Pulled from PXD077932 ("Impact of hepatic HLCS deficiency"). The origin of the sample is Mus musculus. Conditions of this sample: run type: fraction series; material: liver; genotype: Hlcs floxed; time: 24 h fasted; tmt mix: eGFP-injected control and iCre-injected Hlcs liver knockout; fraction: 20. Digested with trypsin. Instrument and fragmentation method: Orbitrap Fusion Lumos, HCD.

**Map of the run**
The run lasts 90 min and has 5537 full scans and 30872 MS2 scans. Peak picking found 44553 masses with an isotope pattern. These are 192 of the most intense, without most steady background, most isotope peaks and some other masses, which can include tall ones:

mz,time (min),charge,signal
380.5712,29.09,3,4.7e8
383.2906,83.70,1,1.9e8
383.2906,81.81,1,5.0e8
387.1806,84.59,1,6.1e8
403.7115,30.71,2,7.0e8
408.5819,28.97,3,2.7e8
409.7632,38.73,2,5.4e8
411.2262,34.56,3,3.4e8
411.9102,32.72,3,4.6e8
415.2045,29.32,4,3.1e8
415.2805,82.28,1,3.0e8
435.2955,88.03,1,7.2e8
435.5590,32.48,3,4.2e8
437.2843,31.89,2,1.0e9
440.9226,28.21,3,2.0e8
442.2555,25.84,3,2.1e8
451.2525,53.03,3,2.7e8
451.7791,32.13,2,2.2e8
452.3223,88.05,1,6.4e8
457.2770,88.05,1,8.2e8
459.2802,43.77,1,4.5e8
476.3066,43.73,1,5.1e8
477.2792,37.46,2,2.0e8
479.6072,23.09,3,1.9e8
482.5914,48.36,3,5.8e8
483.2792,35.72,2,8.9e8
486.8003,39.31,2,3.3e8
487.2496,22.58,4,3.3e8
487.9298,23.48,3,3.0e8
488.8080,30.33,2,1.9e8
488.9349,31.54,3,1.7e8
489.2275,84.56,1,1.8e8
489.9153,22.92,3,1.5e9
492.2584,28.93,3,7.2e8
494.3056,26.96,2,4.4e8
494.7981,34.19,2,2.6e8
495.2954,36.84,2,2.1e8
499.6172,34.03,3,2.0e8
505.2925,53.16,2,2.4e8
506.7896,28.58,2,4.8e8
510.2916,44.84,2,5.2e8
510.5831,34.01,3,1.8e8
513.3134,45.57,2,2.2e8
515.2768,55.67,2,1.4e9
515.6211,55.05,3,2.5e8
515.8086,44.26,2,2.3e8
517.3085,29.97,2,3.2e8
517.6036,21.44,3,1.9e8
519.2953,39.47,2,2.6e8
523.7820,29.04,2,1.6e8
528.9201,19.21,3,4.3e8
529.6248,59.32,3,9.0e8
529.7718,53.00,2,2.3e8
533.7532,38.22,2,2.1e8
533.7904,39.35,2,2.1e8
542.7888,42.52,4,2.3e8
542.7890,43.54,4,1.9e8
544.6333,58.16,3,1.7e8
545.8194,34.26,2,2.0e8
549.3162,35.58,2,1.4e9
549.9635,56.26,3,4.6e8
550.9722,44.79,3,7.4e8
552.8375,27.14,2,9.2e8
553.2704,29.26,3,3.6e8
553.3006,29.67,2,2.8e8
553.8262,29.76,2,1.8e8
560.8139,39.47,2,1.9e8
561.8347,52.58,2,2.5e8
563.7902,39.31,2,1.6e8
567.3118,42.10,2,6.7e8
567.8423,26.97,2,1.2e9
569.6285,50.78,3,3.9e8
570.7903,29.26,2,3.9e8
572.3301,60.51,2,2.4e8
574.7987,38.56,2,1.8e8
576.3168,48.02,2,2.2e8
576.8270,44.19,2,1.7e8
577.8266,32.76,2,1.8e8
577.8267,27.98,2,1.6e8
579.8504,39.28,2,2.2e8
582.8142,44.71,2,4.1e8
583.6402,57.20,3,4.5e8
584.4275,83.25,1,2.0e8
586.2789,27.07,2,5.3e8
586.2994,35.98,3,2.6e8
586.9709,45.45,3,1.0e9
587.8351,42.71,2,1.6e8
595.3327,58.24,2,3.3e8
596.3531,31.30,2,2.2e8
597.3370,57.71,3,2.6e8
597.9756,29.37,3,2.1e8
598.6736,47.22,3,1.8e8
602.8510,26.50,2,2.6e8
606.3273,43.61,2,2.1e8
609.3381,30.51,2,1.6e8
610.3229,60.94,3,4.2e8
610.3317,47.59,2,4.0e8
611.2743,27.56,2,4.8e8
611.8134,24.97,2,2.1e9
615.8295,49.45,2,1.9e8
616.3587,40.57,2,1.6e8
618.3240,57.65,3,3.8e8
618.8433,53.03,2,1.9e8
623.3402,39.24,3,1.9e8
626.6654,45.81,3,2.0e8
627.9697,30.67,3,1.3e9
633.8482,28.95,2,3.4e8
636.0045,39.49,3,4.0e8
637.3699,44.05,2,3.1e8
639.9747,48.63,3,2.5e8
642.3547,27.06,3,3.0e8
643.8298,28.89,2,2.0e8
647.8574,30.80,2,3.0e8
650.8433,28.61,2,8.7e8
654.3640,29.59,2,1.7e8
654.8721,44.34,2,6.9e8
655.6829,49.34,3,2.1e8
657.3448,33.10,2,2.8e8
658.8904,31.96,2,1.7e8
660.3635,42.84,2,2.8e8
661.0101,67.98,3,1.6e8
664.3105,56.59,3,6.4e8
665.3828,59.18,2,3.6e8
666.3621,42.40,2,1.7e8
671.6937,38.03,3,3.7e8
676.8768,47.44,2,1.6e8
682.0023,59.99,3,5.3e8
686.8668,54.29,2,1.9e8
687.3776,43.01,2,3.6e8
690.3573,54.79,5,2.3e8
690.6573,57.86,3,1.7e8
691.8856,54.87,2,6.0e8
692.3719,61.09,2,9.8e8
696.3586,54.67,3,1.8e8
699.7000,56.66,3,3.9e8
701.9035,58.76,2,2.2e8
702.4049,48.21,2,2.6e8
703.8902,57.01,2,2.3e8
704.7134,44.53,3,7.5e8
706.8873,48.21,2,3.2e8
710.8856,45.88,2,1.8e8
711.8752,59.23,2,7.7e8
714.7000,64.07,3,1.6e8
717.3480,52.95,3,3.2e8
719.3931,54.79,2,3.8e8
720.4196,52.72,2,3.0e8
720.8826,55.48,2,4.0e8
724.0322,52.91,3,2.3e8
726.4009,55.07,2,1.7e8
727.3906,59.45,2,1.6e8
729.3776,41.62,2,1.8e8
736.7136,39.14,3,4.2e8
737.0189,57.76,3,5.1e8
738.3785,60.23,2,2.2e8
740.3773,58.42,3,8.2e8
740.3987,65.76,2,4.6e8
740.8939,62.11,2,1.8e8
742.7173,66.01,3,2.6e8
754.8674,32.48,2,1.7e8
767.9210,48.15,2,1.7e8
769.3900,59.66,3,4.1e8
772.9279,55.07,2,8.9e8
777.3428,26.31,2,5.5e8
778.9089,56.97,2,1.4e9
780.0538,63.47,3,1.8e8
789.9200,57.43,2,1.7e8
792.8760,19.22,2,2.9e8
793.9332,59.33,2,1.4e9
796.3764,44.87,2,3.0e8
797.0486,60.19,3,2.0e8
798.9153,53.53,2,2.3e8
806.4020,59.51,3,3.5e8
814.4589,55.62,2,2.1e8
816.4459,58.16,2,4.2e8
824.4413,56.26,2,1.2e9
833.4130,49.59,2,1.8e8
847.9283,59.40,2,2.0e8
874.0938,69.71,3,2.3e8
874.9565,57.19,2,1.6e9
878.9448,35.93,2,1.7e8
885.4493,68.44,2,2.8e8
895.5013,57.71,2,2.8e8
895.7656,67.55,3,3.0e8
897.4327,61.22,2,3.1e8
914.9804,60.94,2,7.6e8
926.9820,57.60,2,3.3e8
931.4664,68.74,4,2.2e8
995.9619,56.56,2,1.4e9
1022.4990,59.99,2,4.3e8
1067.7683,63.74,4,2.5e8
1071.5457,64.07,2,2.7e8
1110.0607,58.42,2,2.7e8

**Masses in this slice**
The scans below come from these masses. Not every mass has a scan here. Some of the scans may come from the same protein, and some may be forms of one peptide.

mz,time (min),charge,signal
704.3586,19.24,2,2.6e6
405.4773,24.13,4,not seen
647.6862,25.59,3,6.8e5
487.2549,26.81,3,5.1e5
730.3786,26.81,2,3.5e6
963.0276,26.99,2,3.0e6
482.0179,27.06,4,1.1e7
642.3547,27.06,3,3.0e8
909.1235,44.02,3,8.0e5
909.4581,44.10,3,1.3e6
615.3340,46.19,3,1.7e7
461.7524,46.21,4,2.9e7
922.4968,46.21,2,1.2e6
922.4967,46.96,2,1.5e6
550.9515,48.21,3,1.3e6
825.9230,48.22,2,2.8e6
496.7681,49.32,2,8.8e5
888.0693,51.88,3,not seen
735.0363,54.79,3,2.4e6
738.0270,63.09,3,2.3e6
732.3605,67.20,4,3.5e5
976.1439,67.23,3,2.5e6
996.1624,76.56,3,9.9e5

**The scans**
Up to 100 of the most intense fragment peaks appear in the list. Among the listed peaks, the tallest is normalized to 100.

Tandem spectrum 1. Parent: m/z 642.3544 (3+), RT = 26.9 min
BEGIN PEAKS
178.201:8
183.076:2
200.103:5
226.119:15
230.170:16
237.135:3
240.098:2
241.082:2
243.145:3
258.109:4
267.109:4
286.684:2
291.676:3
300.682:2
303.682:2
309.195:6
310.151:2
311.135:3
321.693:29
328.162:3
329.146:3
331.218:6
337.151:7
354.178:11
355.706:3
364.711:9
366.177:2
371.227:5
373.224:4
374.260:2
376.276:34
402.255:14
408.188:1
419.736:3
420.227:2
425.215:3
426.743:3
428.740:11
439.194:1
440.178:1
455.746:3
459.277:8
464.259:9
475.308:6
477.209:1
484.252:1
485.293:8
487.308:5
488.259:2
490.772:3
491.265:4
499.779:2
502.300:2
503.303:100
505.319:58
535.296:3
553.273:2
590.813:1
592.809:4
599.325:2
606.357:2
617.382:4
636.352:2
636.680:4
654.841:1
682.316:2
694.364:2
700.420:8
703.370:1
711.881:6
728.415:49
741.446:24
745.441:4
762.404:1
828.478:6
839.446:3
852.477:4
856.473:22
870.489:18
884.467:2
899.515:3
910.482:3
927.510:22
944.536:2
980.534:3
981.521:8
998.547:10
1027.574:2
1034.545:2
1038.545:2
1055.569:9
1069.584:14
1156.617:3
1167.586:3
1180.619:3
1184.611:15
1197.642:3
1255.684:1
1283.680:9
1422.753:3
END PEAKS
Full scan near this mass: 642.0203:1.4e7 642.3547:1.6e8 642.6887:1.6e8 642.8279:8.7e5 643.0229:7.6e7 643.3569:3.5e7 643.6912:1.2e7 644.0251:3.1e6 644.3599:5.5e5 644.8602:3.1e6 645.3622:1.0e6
Call: (tmt)-TATPQQAQEVHEK(tmt) - 99%
Source protein: Triosephosphate isomerase (Tpi1, P17751)
Ion assignments: 376.276: y1; 505.319: y2; 321.693: y3^2; 741.446: y4; 371.227: y4^2; 870.489: y5; 998.547: y6; 499.779: y6^2; 1069.584: y7; 535.296: y7^2; 1197.642: y8; 599.325: y8^2; 1422.753: y10; 711.881: y10^2; 762.404: y11^2; 331.218: b1; 402.255: b2; 503.303: b3; 728.415: b5; 856.473: b6; 927.510: b7; 1055.569: b8; 1184.611: b9; 1283.680: b10; 487.308: y2-18; 852.477: y5-18; 426.743: y5-18^2; 980.534: y6-18; 981.521: y6-17; 490.772: y6-18^2; 491.265: y6-17^2; 1180.619: y8-17; 590.813: y8-17^2; 654.841: y9-17^2; 703.370: y10-17^2; 485.293: b3-18; 839.446: b6-17; 910.482: b7-17; 1038.545: b8-17; 1167.586: b9-17; 374.260: a2; 475.308: a3; 700.420: a5; 828.478: a6; 899.515: a7; 1027.574: a8; 1156.617: a9; 1255.684: a10; 636.352: prec-18^3; 636.680: prec-17^3; 200.103: QA internal; 226.119: PQ internal; 237.135: VH internal; 240.098: QE-18 internal; 258.109: QE internal; 267.109: HE internal; 311.135: AQE-18 internal; 328.162: QQA internal; 329.146: AQE internal; 354.178: PQQ internal; 366.177: EVH internal; 425.215: PQQA internal; 553.273: PQQAQ internal; 682.316: PQQAQE internal; 230.170: whole tag

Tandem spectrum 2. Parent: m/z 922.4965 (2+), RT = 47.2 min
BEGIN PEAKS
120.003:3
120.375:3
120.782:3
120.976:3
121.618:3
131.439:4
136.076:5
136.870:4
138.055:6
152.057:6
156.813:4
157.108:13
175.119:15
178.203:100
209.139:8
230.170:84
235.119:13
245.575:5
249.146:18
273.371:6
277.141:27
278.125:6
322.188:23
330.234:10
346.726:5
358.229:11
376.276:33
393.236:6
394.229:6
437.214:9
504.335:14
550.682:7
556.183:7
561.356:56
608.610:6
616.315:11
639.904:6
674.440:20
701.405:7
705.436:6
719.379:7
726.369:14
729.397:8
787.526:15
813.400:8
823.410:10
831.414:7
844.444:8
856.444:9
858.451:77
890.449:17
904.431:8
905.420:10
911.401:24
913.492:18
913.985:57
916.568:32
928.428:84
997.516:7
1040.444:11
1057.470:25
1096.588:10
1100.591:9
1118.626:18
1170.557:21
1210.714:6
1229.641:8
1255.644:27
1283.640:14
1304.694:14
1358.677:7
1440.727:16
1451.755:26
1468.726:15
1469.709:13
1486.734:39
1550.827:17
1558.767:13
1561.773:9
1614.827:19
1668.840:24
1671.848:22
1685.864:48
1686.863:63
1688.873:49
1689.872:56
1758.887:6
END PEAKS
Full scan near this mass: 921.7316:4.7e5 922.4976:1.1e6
Call: RHVFGESDELIGQK(tmt) - 99%
Source protein: Triosephosphate isomerase (Tpi1, P17751)
Ion assignments: 376.276: y1; 504.335: y2; 561.356: y3; 674.440: y4; 787.526: y5; 916.568: y6; 1118.626: y8; 1304.694: y10; 1451.755: y11; 1550.827: y12; 844.444: y13^2; 393.236: b3; 726.369: b6; 813.400: b7; 928.428: b8; 1057.470: b9; 1170.557: b10; 1283.640: b11; 1468.726: b13; 277.141: b2-17; 911.401: b8-17; 1040.444: b9-17; 1255.644: a11; 1440.727: a13; 913.492: prec-18^2; 913.985: prec-17^2; 230.170: whole tag

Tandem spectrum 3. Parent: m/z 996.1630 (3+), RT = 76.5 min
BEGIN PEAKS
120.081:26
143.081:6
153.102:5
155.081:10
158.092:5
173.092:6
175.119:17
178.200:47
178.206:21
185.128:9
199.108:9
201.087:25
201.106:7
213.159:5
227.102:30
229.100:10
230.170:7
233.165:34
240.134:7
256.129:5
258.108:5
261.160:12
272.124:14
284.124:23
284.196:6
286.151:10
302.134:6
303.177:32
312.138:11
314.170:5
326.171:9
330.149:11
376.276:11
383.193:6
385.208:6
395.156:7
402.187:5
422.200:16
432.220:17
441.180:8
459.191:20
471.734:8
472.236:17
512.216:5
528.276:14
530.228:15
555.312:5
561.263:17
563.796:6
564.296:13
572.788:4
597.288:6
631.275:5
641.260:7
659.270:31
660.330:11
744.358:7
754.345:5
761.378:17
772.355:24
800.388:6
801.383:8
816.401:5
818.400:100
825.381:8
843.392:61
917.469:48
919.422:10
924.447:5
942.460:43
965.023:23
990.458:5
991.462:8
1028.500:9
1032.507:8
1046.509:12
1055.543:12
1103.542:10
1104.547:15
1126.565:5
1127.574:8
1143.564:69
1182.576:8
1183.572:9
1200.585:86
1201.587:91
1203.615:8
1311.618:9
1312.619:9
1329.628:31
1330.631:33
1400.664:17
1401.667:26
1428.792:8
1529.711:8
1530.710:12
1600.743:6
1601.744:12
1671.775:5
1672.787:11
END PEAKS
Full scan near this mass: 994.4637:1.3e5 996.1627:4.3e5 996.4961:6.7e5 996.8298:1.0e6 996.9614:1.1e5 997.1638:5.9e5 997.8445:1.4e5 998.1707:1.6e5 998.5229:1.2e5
Call: FLPMTEAELAVLAAEAEGPEVGTVEEQR - 99%
Source protein: Perilipin-5 (Plin5, Q8BVZ1)
Ion assignments: 175.119: y1; 303.177: y2; 432.220: y3; 561.263: y4; 660.330: y5; 761.378: y6; 818.400: y7; 917.469: y8; 1046.509: y9; 1143.564: y10; 1200.585: y11; 1329.628: y12; 1400.664: y13; 1529.711: y14; 1600.743: y15; 1671.775: y16; 261.160: b2; 919.422: b8; 1032.507: b9; 1103.542: b10; 158.092: y1-17; 286.151: y2-17; 744.358: y6-17; 800.388: y7-18; 1028.500: y9-18; 1182.576: y11-18; 1311.618: y12-18; 233.165: a2; 143.081: AA internal; 155.081: GP internal; 173.092: EA-28 internal; 185.128: LA internal; 199.108: PE-28 internal; 201.087: EA internal; 201.106: PM-28 internal; 213.159: VL internal; 227.102: PE internal; 229.100: PM internal; 258.108: EQ internal; 272.124: AAE internal; 284.124: EGP internal; 284.196: LAV internal; 302.134: TEA internal; 312.138: PMT-18 internal; 314.170: AEL internal; 326.171: PEV internal; 330.149: PMT internal; 383.193: GPEV internal; 385.208: AELA internal; 459.191: PMTE internal; 530.228: PMTEA internal; 659.270: PMTEAE internal; 120.081: imm F; 1183.572: y11-18 iso1; 1201.587: y11 iso1; 1312.619: y12-18 iso1; 1330.631: y12 iso1; 1401.667: y13 iso1; 1530.710: y14 iso1

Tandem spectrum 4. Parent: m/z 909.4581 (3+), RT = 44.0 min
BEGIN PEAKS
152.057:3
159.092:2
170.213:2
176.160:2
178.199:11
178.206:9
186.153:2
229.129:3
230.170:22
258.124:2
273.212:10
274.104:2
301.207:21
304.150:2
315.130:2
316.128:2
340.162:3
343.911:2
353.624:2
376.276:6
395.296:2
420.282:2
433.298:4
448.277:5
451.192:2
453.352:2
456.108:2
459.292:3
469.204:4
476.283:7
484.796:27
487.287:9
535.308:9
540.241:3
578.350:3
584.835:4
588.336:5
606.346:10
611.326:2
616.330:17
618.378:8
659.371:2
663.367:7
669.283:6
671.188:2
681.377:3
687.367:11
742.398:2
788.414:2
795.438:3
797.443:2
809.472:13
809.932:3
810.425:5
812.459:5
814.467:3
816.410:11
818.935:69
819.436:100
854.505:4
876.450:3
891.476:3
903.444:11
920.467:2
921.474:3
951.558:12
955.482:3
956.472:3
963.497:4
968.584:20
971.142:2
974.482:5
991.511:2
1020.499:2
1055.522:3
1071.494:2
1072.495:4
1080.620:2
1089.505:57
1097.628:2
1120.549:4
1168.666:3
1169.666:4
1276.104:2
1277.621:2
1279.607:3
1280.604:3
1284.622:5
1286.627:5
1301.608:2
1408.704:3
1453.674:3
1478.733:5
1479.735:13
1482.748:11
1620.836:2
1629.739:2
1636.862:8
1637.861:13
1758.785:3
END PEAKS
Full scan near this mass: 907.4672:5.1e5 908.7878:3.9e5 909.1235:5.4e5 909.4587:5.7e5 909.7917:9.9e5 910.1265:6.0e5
Call: (tmt)-AWEAESADPGGQEAEPPRGQGK(tmt) via the M+1 peak - 99%
Source protein: Perilipin-5 (Plin5, Q8BVZ1)
Ion assignments: 376.276: y1; 433.298: y2; 618.378: y4; 968.584: y7; 484.796: y7^2; 1097.628: y8; 1168.666: y9; 584.835: y9^2; 1636.862: y14; 818.935: y14^2; 876.450: y15^2; 955.482: y17^2; 1055.522: y19^2; 301.207: b1; 487.287: b2; 616.330: b3; 687.367: b4; 816.410: b5; 903.444: b6; 974.482: b7; 1089.505: b8; 854.505: y6-17; 951.558: y7-17; 476.283: y7-17^2; 809.932: y14-18^2; 810.425: y14-17^2; 956.472: b7-18; 1071.494: b8-18; 273.212: a1; 459.292: a2; 588.336: a3; 659.371: a4; 788.414: a5; 274.104: SAD internal; 315.130: GQE internal; 316.128: WE internal; 340.162: PGGQ internal; 469.204: PGGQE internal; 540.241: PGGQEA internal; 159.092: imm W; 230.170: whole tag; 819.436: y14^2 iso1; 1072.495: b8-18 iso1; 1169.666: y9 iso1; 1637.861: y14 iso1

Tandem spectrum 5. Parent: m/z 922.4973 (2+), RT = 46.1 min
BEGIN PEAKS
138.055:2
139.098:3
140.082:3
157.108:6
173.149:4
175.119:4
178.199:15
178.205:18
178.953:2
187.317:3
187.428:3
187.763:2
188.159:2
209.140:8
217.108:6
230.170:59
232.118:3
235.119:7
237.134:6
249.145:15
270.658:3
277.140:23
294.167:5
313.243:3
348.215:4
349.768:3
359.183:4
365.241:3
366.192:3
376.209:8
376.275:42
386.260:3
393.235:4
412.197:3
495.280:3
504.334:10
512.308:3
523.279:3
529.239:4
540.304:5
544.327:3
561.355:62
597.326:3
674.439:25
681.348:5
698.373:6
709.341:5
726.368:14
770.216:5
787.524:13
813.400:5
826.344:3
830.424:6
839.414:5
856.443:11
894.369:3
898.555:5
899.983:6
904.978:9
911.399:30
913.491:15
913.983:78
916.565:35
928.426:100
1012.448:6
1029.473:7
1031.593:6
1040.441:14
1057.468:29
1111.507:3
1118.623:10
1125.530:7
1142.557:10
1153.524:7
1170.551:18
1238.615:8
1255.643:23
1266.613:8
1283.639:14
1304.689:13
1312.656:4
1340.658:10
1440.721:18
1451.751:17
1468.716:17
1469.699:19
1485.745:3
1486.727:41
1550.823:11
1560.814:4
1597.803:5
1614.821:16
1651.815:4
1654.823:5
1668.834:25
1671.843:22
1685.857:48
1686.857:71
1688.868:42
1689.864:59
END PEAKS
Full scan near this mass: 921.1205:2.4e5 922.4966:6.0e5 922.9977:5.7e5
The same precursor as scan 2. Recurring here: that scan's y3, y4, y5, y6, y8, y10, y11 and y12.
Call: RHVFGESDELIGQK(tmt) - 99%
Source protein: Triosephosphate isomerase (Tpi1, P17751)
Ion assignments: 376.275: y1; 504.334: y2; 561.355: y3; 674.439: y4; 787.524: y5; 916.565: y6; 1031.593: y7; 1118.623: y8; 1304.689: y10; 1451.751: y11; 1550.823: y12; 294.167: b2; 393.235: b3; 540.304: b4; 597.326: b5; 726.368: b6; 813.400: b7; 928.426: b8; 1057.468: b9; 529.239: b9^2; 1170.551: b10; 1283.639: b11; 1340.658: b12; 1468.716: b13; 544.327: y3-17; 898.555: y6-18; 277.140: b2-17; 376.209: b3-17; 523.279: b4-17; 709.341: b6-17; 911.399: b8-17; 1040.441: b9-17; 1153.524: b10-17; 1266.613: b11-17; 365.241: a3; 512.308: a4; 698.373: a6; 1029.473: a9; 1142.557: a10; 1255.643: a11; 1312.656: a12; 1440.721: a13; 913.491: prec-18^2; 913.983: prec-17^2; 209.140: HV-28 internal; 237.134: HV internal; 230.170: whole tag

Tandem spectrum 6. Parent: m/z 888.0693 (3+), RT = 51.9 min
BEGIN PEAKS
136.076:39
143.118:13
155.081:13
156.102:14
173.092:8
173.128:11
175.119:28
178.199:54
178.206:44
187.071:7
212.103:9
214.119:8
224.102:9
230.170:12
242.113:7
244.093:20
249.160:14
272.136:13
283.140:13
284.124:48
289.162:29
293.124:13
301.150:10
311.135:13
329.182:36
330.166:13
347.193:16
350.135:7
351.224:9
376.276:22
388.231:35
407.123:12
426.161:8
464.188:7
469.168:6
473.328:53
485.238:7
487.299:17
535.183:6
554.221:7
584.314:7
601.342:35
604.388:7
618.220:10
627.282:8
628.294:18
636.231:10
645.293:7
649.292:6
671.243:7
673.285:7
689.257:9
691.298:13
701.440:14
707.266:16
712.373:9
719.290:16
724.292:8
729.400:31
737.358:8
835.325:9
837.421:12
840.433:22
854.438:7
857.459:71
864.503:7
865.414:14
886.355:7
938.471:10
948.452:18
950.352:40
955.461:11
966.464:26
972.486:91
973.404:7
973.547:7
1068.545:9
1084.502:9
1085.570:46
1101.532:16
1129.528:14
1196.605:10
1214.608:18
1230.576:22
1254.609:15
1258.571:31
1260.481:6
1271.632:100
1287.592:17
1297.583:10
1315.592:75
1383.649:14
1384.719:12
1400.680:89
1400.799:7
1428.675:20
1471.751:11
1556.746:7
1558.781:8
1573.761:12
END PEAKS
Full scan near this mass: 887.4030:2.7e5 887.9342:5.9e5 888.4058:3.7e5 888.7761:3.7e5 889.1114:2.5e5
Call: M(ox)SGDQTAQDPGSSLGELDQQNVVNR - 99%
Source protein: Perilipin-5 (Plin5, Q8BVZ1)
Ion assignments: 175.119: y1; 289.162: y2; 388.231: y3; 487.299: y4; 601.342: y5; 729.400: y6; 857.459: y7; 972.486: y8; 1085.570: y9; 1214.608: y10; 1271.632: y11; 1384.719: y12; 1471.751: y13; 1558.781: y14; 407.123: b4; 535.183: b5; 636.231: b6; 707.266: b7; 835.325: b8; 950.352: b9; 272.136: y2-17; 584.314: y5-17; 712.373: y6-17; 840.433: y7-17; 955.461: y8-17; 1068.545: y9-17; 1196.605: y10-18; 1254.609: y11-17; 618.220: b6-18; 689.257: b7-18; 886.355: b9-64; 1260.481: b13-18; 224.102: PGS-18 internal; 242.113: PGS internal; 283.140: QTA-18 internal; 301.150: QTA internal; 485.238: LDQQ internal

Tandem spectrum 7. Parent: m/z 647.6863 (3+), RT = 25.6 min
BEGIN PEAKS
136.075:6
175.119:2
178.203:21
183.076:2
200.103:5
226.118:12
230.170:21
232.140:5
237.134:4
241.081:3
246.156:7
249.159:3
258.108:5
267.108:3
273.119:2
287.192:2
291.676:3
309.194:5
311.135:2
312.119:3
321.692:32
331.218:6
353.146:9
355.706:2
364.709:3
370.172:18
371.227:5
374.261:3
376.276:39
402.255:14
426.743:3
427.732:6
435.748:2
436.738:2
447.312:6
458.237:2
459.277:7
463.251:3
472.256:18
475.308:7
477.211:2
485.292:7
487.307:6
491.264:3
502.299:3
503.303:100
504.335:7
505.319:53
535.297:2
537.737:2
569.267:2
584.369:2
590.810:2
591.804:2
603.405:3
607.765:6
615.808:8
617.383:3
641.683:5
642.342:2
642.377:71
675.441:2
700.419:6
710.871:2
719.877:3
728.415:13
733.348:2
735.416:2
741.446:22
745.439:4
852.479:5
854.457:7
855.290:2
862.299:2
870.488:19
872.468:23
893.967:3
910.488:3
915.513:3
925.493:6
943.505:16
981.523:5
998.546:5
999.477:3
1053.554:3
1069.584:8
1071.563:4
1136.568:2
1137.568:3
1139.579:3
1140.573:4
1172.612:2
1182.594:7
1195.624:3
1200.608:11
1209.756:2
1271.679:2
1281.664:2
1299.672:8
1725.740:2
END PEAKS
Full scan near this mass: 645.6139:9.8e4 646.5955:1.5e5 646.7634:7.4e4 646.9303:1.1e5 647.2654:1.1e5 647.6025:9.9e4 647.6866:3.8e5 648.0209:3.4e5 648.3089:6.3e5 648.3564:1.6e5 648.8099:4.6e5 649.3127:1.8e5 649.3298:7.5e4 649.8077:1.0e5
Call: unknown

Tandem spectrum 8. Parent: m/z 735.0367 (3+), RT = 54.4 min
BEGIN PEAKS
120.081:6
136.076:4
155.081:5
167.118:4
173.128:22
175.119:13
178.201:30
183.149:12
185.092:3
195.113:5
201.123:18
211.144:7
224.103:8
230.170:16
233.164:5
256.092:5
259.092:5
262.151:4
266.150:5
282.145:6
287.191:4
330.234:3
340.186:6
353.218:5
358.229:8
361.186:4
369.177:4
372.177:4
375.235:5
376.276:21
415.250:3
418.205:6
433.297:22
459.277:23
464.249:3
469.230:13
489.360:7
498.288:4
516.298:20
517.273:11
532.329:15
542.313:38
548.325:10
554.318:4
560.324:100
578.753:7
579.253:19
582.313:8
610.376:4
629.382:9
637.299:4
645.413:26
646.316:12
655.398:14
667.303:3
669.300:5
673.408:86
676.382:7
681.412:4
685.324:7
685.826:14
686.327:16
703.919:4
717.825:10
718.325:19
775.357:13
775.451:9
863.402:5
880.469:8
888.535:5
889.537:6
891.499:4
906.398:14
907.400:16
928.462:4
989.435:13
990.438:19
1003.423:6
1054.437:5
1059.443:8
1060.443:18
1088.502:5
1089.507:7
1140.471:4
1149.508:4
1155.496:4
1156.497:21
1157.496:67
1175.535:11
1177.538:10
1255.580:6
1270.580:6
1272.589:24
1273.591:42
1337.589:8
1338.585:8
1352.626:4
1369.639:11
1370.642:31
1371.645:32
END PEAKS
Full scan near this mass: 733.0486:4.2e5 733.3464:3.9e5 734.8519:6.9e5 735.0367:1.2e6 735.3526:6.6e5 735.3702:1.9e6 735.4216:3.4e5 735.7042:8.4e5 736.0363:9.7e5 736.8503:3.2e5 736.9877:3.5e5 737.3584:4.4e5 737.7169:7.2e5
Call: (tmt)-GATTLPPPSVM(ox)MEEVNER - 95%
Source protein: Flavin-containing monooxygenase 1 (Fmo1, P50285)
Ion assignments: 175.119: y1; 418.205: y3; 517.273: y4; 646.316: y5; 775.357: y6; 906.398: y7; 287.191: b1; 358.229: b2; 459.277: b3; 560.324: b4; 673.408: b5; 989.435: y8-64; 1088.502: y9-64; 1175.535: y10-64; 1272.589: y11-64; 1369.639: y12-64; 542.313: b4-18; 655.398: b5-18; 330.234: a2; 532.329: a4; 645.413: a5; 282.145: PPS internal; 230.170: whole tag; 907.400: y7 iso1; 1089.507: y9-64 iso1

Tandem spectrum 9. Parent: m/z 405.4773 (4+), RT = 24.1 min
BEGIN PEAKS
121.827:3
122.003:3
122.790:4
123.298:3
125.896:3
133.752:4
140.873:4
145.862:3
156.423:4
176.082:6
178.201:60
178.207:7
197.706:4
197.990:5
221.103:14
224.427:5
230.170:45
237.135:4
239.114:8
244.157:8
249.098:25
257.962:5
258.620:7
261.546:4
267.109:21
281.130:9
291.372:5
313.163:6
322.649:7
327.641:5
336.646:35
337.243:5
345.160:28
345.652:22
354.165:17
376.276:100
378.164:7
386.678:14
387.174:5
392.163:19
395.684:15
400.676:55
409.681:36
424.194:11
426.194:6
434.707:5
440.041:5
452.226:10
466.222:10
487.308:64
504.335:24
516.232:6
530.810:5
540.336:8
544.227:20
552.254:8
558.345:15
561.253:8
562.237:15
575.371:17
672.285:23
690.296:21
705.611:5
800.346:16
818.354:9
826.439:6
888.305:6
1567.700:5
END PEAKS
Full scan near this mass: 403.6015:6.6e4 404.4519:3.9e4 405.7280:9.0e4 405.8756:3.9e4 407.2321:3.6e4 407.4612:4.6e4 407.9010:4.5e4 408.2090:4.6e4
Call: EHGTHQQLLAQK(tmt) - 99%
Source protein: Phosphatidylcholine translocator ABCB4 (Abcb4, P21440) (or a close relative)
Ion assignments: 376.276: y1; 504.335: y2; 575.371: y3; 267.109: b2; 562.237: b5; 690.296: b6; 345.652: b6^2; 818.354: b7; 409.681: b7^2; 466.222: b8^2; 487.308: y2-17; 244.157: y2-17^2; 558.345: y3-17; 249.098: b2-18; 544.227: b5-18; 672.285: b6-18; 336.646: b6-18^2; 800.346: b7-18; 400.676: b7-18^2; 239.114: a2; 424.194: GTHQ internal; 230.170: whole tag

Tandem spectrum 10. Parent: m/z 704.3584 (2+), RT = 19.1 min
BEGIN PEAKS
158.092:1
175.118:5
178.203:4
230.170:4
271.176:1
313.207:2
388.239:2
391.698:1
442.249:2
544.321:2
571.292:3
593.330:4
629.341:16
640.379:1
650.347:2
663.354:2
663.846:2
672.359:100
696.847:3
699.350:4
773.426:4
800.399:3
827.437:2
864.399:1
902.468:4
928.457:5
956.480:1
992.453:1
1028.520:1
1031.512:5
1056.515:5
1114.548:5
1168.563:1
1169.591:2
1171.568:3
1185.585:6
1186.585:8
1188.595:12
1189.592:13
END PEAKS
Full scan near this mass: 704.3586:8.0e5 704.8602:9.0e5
Call: (tmt)-M(ox)EEQTQQIR - 90%
Source protein: Apolipoprotein E (Apoe, P08226)
Ion assignments: 175.118: y1; 544.321: y4; 773.426: y6; 902.468: y7; 1031.512: y8; 864.399: b5; 992.453: b6; 158.092: y1-17; 271.176: y2-17; 442.249: b2-64; 571.292: b3-64; 699.350: b4-64; 800.399: b5-64; 928.457: b6-64; 1056.515: b7-64; 1169.591: b8-64; 672.359: prec-64^2; 230.170: whole tag

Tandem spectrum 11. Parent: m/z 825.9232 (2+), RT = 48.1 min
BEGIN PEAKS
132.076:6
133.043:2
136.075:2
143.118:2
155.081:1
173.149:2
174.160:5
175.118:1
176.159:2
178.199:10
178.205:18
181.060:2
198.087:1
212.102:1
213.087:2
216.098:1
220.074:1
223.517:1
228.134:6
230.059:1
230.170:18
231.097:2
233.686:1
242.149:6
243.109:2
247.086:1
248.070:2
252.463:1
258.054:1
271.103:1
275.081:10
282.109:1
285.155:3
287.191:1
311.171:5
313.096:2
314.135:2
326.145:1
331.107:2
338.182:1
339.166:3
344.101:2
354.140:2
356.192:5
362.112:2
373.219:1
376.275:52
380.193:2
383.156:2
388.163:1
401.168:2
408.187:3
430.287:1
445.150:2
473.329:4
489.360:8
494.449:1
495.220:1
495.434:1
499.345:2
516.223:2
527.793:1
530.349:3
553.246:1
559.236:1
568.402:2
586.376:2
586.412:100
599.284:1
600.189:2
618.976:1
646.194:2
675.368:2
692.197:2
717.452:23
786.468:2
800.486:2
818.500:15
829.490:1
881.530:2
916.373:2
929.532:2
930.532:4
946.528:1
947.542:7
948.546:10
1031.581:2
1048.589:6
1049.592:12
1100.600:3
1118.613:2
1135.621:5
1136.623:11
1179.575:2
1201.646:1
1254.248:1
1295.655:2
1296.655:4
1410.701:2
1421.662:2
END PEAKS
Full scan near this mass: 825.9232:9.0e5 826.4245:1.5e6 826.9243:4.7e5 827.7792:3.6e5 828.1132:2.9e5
Call: AGLNC(cam)STETMPIK(tmt) - 99%
Source protein: Eukaryotic translation initiation factor 2 subunit 1 (Eif2s1, Q6ZWX6)
Ion assignments: 376.275: y1; 489.360: y2; 586.412: y3; 717.452: y4; 818.500: y5; 947.542: y6; 1048.589: y7; 1135.621: y8; 1295.655: y9; 242.149: b3; 356.192: b4; 516.223: b5; 568.402: y3-18; 800.486: y5-18; 929.532: y6-18; 338.182: b4-18; 339.166: b4-17; 916.373: b9-18; 213.087: TE-18 internal; 220.074: C(cam)S-28 internal; 228.134: LN internal; 230.059: C(cam)S-18 internal; 231.097: TE internal; 247.086: NC(cam)-28 internal; 248.070: C(cam)S internal; 275.081: NC(cam) internal; 285.155: GLN internal; 344.101: NC(cam)S-18 internal; 362.112: NC(cam)S internal; 388.163: LNC(cam) internal; 133.043: imm C(cam); 230.170: whole tag

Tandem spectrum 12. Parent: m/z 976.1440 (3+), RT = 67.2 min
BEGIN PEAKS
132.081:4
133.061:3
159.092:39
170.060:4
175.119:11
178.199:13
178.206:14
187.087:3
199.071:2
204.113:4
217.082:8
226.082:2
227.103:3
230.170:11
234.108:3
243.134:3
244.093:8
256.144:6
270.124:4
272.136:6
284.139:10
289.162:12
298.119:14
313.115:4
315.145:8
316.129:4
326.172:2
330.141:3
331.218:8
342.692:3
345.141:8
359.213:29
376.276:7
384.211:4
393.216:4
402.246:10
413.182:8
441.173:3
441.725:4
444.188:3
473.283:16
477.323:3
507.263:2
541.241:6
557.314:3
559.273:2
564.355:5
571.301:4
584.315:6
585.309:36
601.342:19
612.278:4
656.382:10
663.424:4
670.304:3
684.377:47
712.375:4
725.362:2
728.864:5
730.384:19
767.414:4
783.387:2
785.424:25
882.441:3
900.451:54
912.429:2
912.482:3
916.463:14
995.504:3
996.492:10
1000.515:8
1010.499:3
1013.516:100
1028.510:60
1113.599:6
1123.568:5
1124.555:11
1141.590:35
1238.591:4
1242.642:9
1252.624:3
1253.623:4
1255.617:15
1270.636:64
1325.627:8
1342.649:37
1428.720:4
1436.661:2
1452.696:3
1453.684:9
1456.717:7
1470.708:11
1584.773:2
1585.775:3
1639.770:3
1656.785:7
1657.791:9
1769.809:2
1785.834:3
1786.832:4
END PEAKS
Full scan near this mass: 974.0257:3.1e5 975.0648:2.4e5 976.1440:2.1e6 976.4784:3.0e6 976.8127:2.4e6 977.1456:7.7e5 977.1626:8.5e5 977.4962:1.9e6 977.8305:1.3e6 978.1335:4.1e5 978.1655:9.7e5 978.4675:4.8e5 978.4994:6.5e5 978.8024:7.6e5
Call: (tmt)-EPEVTDQLEWQSNQPWEQALNR - 99%
Source protein: Apolipoprotein E (Apoe, P08226)
Ion assignments: 175.119: y1; 289.162: y2; 402.246: y3; 473.283: y4; 601.342: y5; 730.384: y6; 916.463: y7; 1013.516: y8; 507.263: y8^2; 1255.617: y10; 1342.649: y11; 1470.708: y12; 1656.785: y13; 359.213: b1; 585.309: b3; 684.377: b4; 785.424: b5; 900.451: b6; 1028.510: b7; 1141.590: b8; 1270.636: b9; 1456.717: b10; 1584.773: b11; 1785.834: b13; 272.136: y2-17; 584.315: y5-17; 712.375: y6-18; 995.504: y8-18; 996.492: y8-17; 1238.591: y10-17; 1325.627: y11-17; 1452.696: y12-18; 1453.684: y12-17; 1639.770: y13-17; 767.414: b5-18; 882.441: b6-18; 1010.499: b7-18; 1252.624: b9-18; 331.218: a1; 557.314: a3; 656.382: a4; 1000.515: a7; 1113.599: a8; 1242.642: a9; 1428.720: a10; 199.071: TD-18 internal; 217.082: TD internal; 227.103: PE internal; 243.134: LE internal; 244.093: DQ internal; 256.144: PW-28 internal; 284.139: PW internal; 298.119: EW-18 internal; 315.145: WQ internal; 316.129: EW internal; 326.172: PEV internal; 330.141: QSN internal; 345.141: TDQ internal; 413.182: PWE internal; 444.188: EWQ internal; 541.241: QPWE internal; 612.278: PWEQA internal; 670.304: PEVTDQ internal; 725.362: PWEQAL internal; 159.092: imm W; 230.170: whole tag; 1253.623: b9-18 iso1; 1585.775: b11 iso1; 1657.791: y13 iso1; 1786.832: b13 iso1

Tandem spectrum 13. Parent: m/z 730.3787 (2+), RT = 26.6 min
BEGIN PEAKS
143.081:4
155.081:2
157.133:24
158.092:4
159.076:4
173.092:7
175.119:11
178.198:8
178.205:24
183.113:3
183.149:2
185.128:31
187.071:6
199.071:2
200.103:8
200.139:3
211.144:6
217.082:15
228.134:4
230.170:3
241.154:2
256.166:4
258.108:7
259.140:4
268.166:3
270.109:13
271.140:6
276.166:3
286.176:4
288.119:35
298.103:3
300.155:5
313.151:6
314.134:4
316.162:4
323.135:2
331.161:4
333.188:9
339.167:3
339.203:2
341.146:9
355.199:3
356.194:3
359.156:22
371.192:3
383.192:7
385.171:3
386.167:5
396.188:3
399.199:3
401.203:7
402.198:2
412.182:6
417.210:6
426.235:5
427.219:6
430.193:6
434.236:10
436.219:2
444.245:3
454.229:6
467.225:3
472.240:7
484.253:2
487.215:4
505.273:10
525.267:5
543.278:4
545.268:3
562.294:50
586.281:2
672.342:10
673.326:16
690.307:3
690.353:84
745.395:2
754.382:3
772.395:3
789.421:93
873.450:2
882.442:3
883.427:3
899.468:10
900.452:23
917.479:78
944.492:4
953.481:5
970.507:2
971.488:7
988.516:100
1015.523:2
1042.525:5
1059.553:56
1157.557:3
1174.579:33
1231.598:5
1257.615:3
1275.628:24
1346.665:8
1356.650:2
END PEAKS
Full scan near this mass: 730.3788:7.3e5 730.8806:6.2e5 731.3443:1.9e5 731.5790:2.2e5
Call: LATDAAQVQGATGTR - 99%
Source protein: Phosphatidylcholine translocator ABCB4 (Abcb4, P21440)
Ion assignments: 175.119: y1; 276.166: y2; 333.188: y3; 434.236: y4; 505.273: y5; 562.294: y6; 690.353: y7; 789.421: y8; 917.479: y9; 988.516: y10; 1059.553: y11; 1174.579: y12; 1275.628: y13; 1346.665: y14; 185.128: b2; 286.176: b3; 401.203: b4; 472.240: b5; 543.278: b6; 158.092: y1-17; 259.140: y2-17; 316.162: y3-17; 417.210: y4-17; 545.268: y6-17; 672.342: y7-18; 673.326: y7-17; 772.395: y8-17; 899.468: y9-18; 900.452: y9-17; 970.507: y10-18; 971.488: y10-17; 1042.525: y11-17; 1157.557: y12-17; 1257.615: y13-18; 268.166: b3-18; 383.192: b4-18; 454.229: b5-18; 525.267: b6-18; 157.133: a2; 444.245: a5; 143.081: AA internal; 155.081: AT-18 internal; 159.076: TG internal; 173.092: AT internal; 187.071: DA internal; 199.071: TD-18 internal; 200.103: AQ internal; 200.139: QV-28 internal; 217.082: TD internal; 228.134: QV internal; 258.108: DAA internal; 270.109: ATD-18 internal; 271.140: AAQ internal; 288.119: ATD internal; 331.161: ATGT internal; 356.194: QVQ internal; 359.156: ATDA internal; 386.167: DAAQ internal

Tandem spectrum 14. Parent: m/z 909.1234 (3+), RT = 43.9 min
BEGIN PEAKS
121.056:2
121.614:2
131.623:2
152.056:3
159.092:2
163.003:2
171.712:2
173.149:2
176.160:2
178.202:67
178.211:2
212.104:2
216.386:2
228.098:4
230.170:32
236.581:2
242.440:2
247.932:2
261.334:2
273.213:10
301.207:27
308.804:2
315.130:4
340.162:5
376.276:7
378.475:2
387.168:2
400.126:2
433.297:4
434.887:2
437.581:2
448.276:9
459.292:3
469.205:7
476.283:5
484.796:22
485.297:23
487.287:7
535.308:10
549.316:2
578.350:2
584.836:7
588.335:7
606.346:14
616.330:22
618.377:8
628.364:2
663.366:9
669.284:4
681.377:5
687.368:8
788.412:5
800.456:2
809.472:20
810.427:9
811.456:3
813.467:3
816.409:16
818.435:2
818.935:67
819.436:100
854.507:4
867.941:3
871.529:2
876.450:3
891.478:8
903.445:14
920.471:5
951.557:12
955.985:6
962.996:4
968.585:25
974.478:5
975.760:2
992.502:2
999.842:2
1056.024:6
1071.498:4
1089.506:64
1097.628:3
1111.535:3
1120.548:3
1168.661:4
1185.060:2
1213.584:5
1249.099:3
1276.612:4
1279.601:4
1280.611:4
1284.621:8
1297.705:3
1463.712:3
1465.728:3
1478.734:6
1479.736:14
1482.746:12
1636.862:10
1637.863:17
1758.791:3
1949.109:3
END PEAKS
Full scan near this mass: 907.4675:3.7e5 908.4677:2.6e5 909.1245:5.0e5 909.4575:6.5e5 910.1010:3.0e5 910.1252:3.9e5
Call: (tmt)-AWEAESADPGGQEAEPPRGQGK(tmt) - 99%
Source protein: Perilipin-5 (Plin5, Q8BVZ1)
Ion assignments: 376.276: y1; 433.297: y2; 618.377: y4; 871.529: y6; 968.585: y7; 484.796: y7^2; 1097.628: y8; 549.316: y8^2; 1168.661: y9; 584.836: y9^2; 1297.705: y10; 1636.862: y14; 818.935: y14^2; 876.450: y15^2; 301.207: b1; 487.287: b2; 616.330: b3; 687.368: b4; 816.409: b5; 903.445: b6; 974.478: b7; 1089.506: b8; 854.507: y6-17; 951.557: y7-17; 476.283: y7-17^2; 810.427: y14-17^2; 867.941: y15-17^2; 1111.535: y20-17^2; 1071.498: b8-18; 273.213: a1; 459.292: a2; 588.335: a3; 788.412: a5; 212.104: PGG internal; 315.130: GQE internal; 340.162: PGGQ internal; 387.168: WEA internal; 469.205: PGGQE internal; 159.092: imm W; 230.170: whole tag; 485.297: y7^2 iso1; 819.436: y14^2 iso1; 1637.863: y14 iso1

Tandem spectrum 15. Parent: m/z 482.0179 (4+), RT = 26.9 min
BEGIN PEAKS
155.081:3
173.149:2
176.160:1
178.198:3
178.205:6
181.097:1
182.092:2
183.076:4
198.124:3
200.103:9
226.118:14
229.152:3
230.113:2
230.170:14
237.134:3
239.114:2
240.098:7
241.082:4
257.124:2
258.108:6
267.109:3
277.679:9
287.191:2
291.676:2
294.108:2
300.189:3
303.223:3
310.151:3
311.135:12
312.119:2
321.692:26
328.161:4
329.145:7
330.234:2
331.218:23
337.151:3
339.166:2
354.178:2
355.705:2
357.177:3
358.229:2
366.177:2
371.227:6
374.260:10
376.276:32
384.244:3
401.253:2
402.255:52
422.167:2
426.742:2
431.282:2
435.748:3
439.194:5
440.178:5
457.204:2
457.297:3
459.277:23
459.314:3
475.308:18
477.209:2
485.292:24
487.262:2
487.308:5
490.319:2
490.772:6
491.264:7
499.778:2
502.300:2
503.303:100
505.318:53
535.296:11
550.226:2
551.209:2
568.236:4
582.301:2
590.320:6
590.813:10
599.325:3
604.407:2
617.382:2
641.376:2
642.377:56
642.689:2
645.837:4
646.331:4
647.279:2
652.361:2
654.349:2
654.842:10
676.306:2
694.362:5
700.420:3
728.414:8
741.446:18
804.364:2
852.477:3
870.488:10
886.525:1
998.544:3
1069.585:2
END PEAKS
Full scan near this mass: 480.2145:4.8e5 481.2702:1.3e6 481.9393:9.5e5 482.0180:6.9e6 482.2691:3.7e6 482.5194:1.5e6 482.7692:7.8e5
Same neutral mass as scan 1, in a different charge state and at about the same time. The peaks in common include scan 1's y4, y4^2, y5, y6, y6^2, y7, y7^2 and y8^2.
Call: (tmt)-TATPQQAQEVHEK(tmt) - 99%
Source protein: Triosephosphate isomerase (Tpi1, P17751)
Ion assignments: 376.276: y1; 505.318: y2; 642.377: y3; 321.692: y3^2; 741.446: y4; 371.227: y4^2; 870.488: y5; 435.748: y5^2; 998.544: y6; 499.778: y6^2; 1069.585: y7; 535.296: y7^2; 599.325: y8^2; 331.218: b1; 402.255: b2; 503.303: b3; 728.414: b5; 487.308: y2-18; 852.477: y5-18; 426.742: y5-18^2; 490.772: y6-18^2; 491.264: y6-17^2; 590.320: y8-18^2; 590.813: y8-17^2; 654.349: y9-18^2; 654.842: y9-17^2; 384.244: b2-18; 485.292: b3-18; 303.223: a1; 374.260: a2; 475.308: a3; 700.420: a5; 198.124: PQ-28 internal; 200.103: QA internal; 226.118: PQ internal; 230.113: QE-28 internal; 237.134: VH internal; 239.114: HE-28 internal; 240.098: QE-18 internal; 257.124: QQ internal; 258.108: QE internal; 267.109: HE internal; 311.135: AQE-18 internal; 328.161: QQA internal; 329.145: AQE internal; 339.166: QEV-18 internal; 354.178: PQQ internal; 357.177: QEV internal; 366.177: EVH internal; 457.204: QAQE internal; 230.170: whole tag

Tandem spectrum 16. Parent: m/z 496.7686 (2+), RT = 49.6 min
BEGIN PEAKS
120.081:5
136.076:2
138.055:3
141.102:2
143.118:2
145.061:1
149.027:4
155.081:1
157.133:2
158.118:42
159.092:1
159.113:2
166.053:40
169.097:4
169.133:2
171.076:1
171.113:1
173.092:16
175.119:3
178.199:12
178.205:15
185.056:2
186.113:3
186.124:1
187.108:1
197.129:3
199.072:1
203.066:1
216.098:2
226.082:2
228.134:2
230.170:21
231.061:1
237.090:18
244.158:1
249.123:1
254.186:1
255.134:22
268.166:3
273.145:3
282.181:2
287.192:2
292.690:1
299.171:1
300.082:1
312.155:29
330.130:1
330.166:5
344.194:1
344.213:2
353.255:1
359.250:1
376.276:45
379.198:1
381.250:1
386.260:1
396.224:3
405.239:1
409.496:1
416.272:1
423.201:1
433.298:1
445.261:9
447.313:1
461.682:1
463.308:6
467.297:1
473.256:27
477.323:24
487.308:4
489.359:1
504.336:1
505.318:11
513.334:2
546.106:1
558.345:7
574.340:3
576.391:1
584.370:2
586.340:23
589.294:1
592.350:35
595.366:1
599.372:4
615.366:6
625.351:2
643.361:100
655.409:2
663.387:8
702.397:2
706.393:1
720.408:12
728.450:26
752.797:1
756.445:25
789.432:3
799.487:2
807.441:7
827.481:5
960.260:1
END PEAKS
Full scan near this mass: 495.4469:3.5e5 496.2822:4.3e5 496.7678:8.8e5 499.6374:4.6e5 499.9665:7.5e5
Call: (tmt)-GGELGLAM(ox) - 99%
Source protein: Acyl-coenzyme A thioesterase 1 (Acot1, O55137) (or a close relative)
Ion assignments: 166.053: y1; 237.090: y2; 287.192: b1; 344.213: b2; 473.256: b3; 586.340: b4; 643.361: b5; 756.445: b6; 827.481: b7; 173.092: y2-64; 625.351: b5-18; 445.261: a3; 558.345: a4; 615.366: a5; 728.450: a6; 799.487: a7; 230.170: whole tag

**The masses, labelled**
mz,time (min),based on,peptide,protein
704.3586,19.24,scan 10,(tmt)-M(ox)EEQTQQIR,Apoe
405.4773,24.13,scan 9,EHGTHQQLLAQK(tmt),Abcb4 (or a close relative)
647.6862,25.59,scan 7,no label,-
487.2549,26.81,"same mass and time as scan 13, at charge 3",LATDAAQVQGATGTR,Abcb4
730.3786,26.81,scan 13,LATDAAQVQGATGTR,Abcb4
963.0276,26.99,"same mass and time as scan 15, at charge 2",(tmt)-TATPQQAQEVHEK(tmt),Tpi1
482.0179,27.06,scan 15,(tmt)-TATPQQAQEVHEK(tmt),Tpi1
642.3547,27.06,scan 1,(tmt)-TATPQQAQEVHEK(tmt),Tpi1
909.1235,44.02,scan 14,(tmt)-AWEAESADPGGQEAEPPRGQGK(tmt),Plin5
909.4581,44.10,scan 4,(tmt)-AWEAESADPGGQEAEPPRGQGK(tmt) via the M+1 peak,Plin5
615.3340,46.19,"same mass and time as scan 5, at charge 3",RHVFGESDELIGQK(tmt),Tpi1
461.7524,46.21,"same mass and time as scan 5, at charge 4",RHVFGESDELIGQK(tmt),Tpi1
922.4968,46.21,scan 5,RHVFGESDELIGQK(tmt),Tpi1
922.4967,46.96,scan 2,RHVFGESDELIGQK(tmt),Tpi1
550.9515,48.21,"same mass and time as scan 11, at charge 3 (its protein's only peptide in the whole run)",AGLNC(cam)STETMPIK(tmt),Eif2s1 (rests on one peptide)
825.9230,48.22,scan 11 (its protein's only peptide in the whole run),AGLNC(cam)STETMPIK(tmt),Eif2s1 (rests on one peptide)
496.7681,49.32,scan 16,(tmt)-GGELGLAM(ox),Acot1 (or a close relative)
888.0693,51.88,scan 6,M(ox)SGDQTAQDPGSSLGELDQQNVVNR,Plin5
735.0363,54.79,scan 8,(tmt)-GATTLPPPSVM(ox)MEEVNER,Fmo1
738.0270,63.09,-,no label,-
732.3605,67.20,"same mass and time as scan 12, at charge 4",(tmt)-EPEVTDQLEWQSNQPWEQALNR,Apoe
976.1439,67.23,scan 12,(tmt)-EPEVTDQLEWQSNQPWEQALNR,Apoe
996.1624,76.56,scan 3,FLPMTEAELAVLAAEAEGPEVGTVEEQR,Plin5

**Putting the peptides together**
- Scans 1, 2, 5 and 15: 2 peptides of Triosephosphate isomerase (Tpi1, P17751). These scans cover residues 100-113 and 176-188 of its 249 residues.
- Scans 3, 4, 6 and 14: 3 peptides of Perilipin-5 (Plin5, Q8BVZ1). These scans cover residues 16-40, 180-207 and 433-454 of its 463 residues.
- Scans 9 and 13: 2 peptides of Phosphatidylcholine translocator ABCB4 (Abcb4, P21440). These scans cover residues 814-828 and 1249-1260 of its 1276 residues. 1 of the peptides could also come from a close relative.
- Scans 10 and 12: 2 peptides of Apolipoprotein E (Apoe, P08226). These scans cover residues 21-42 and 253-261 of its 311 residues.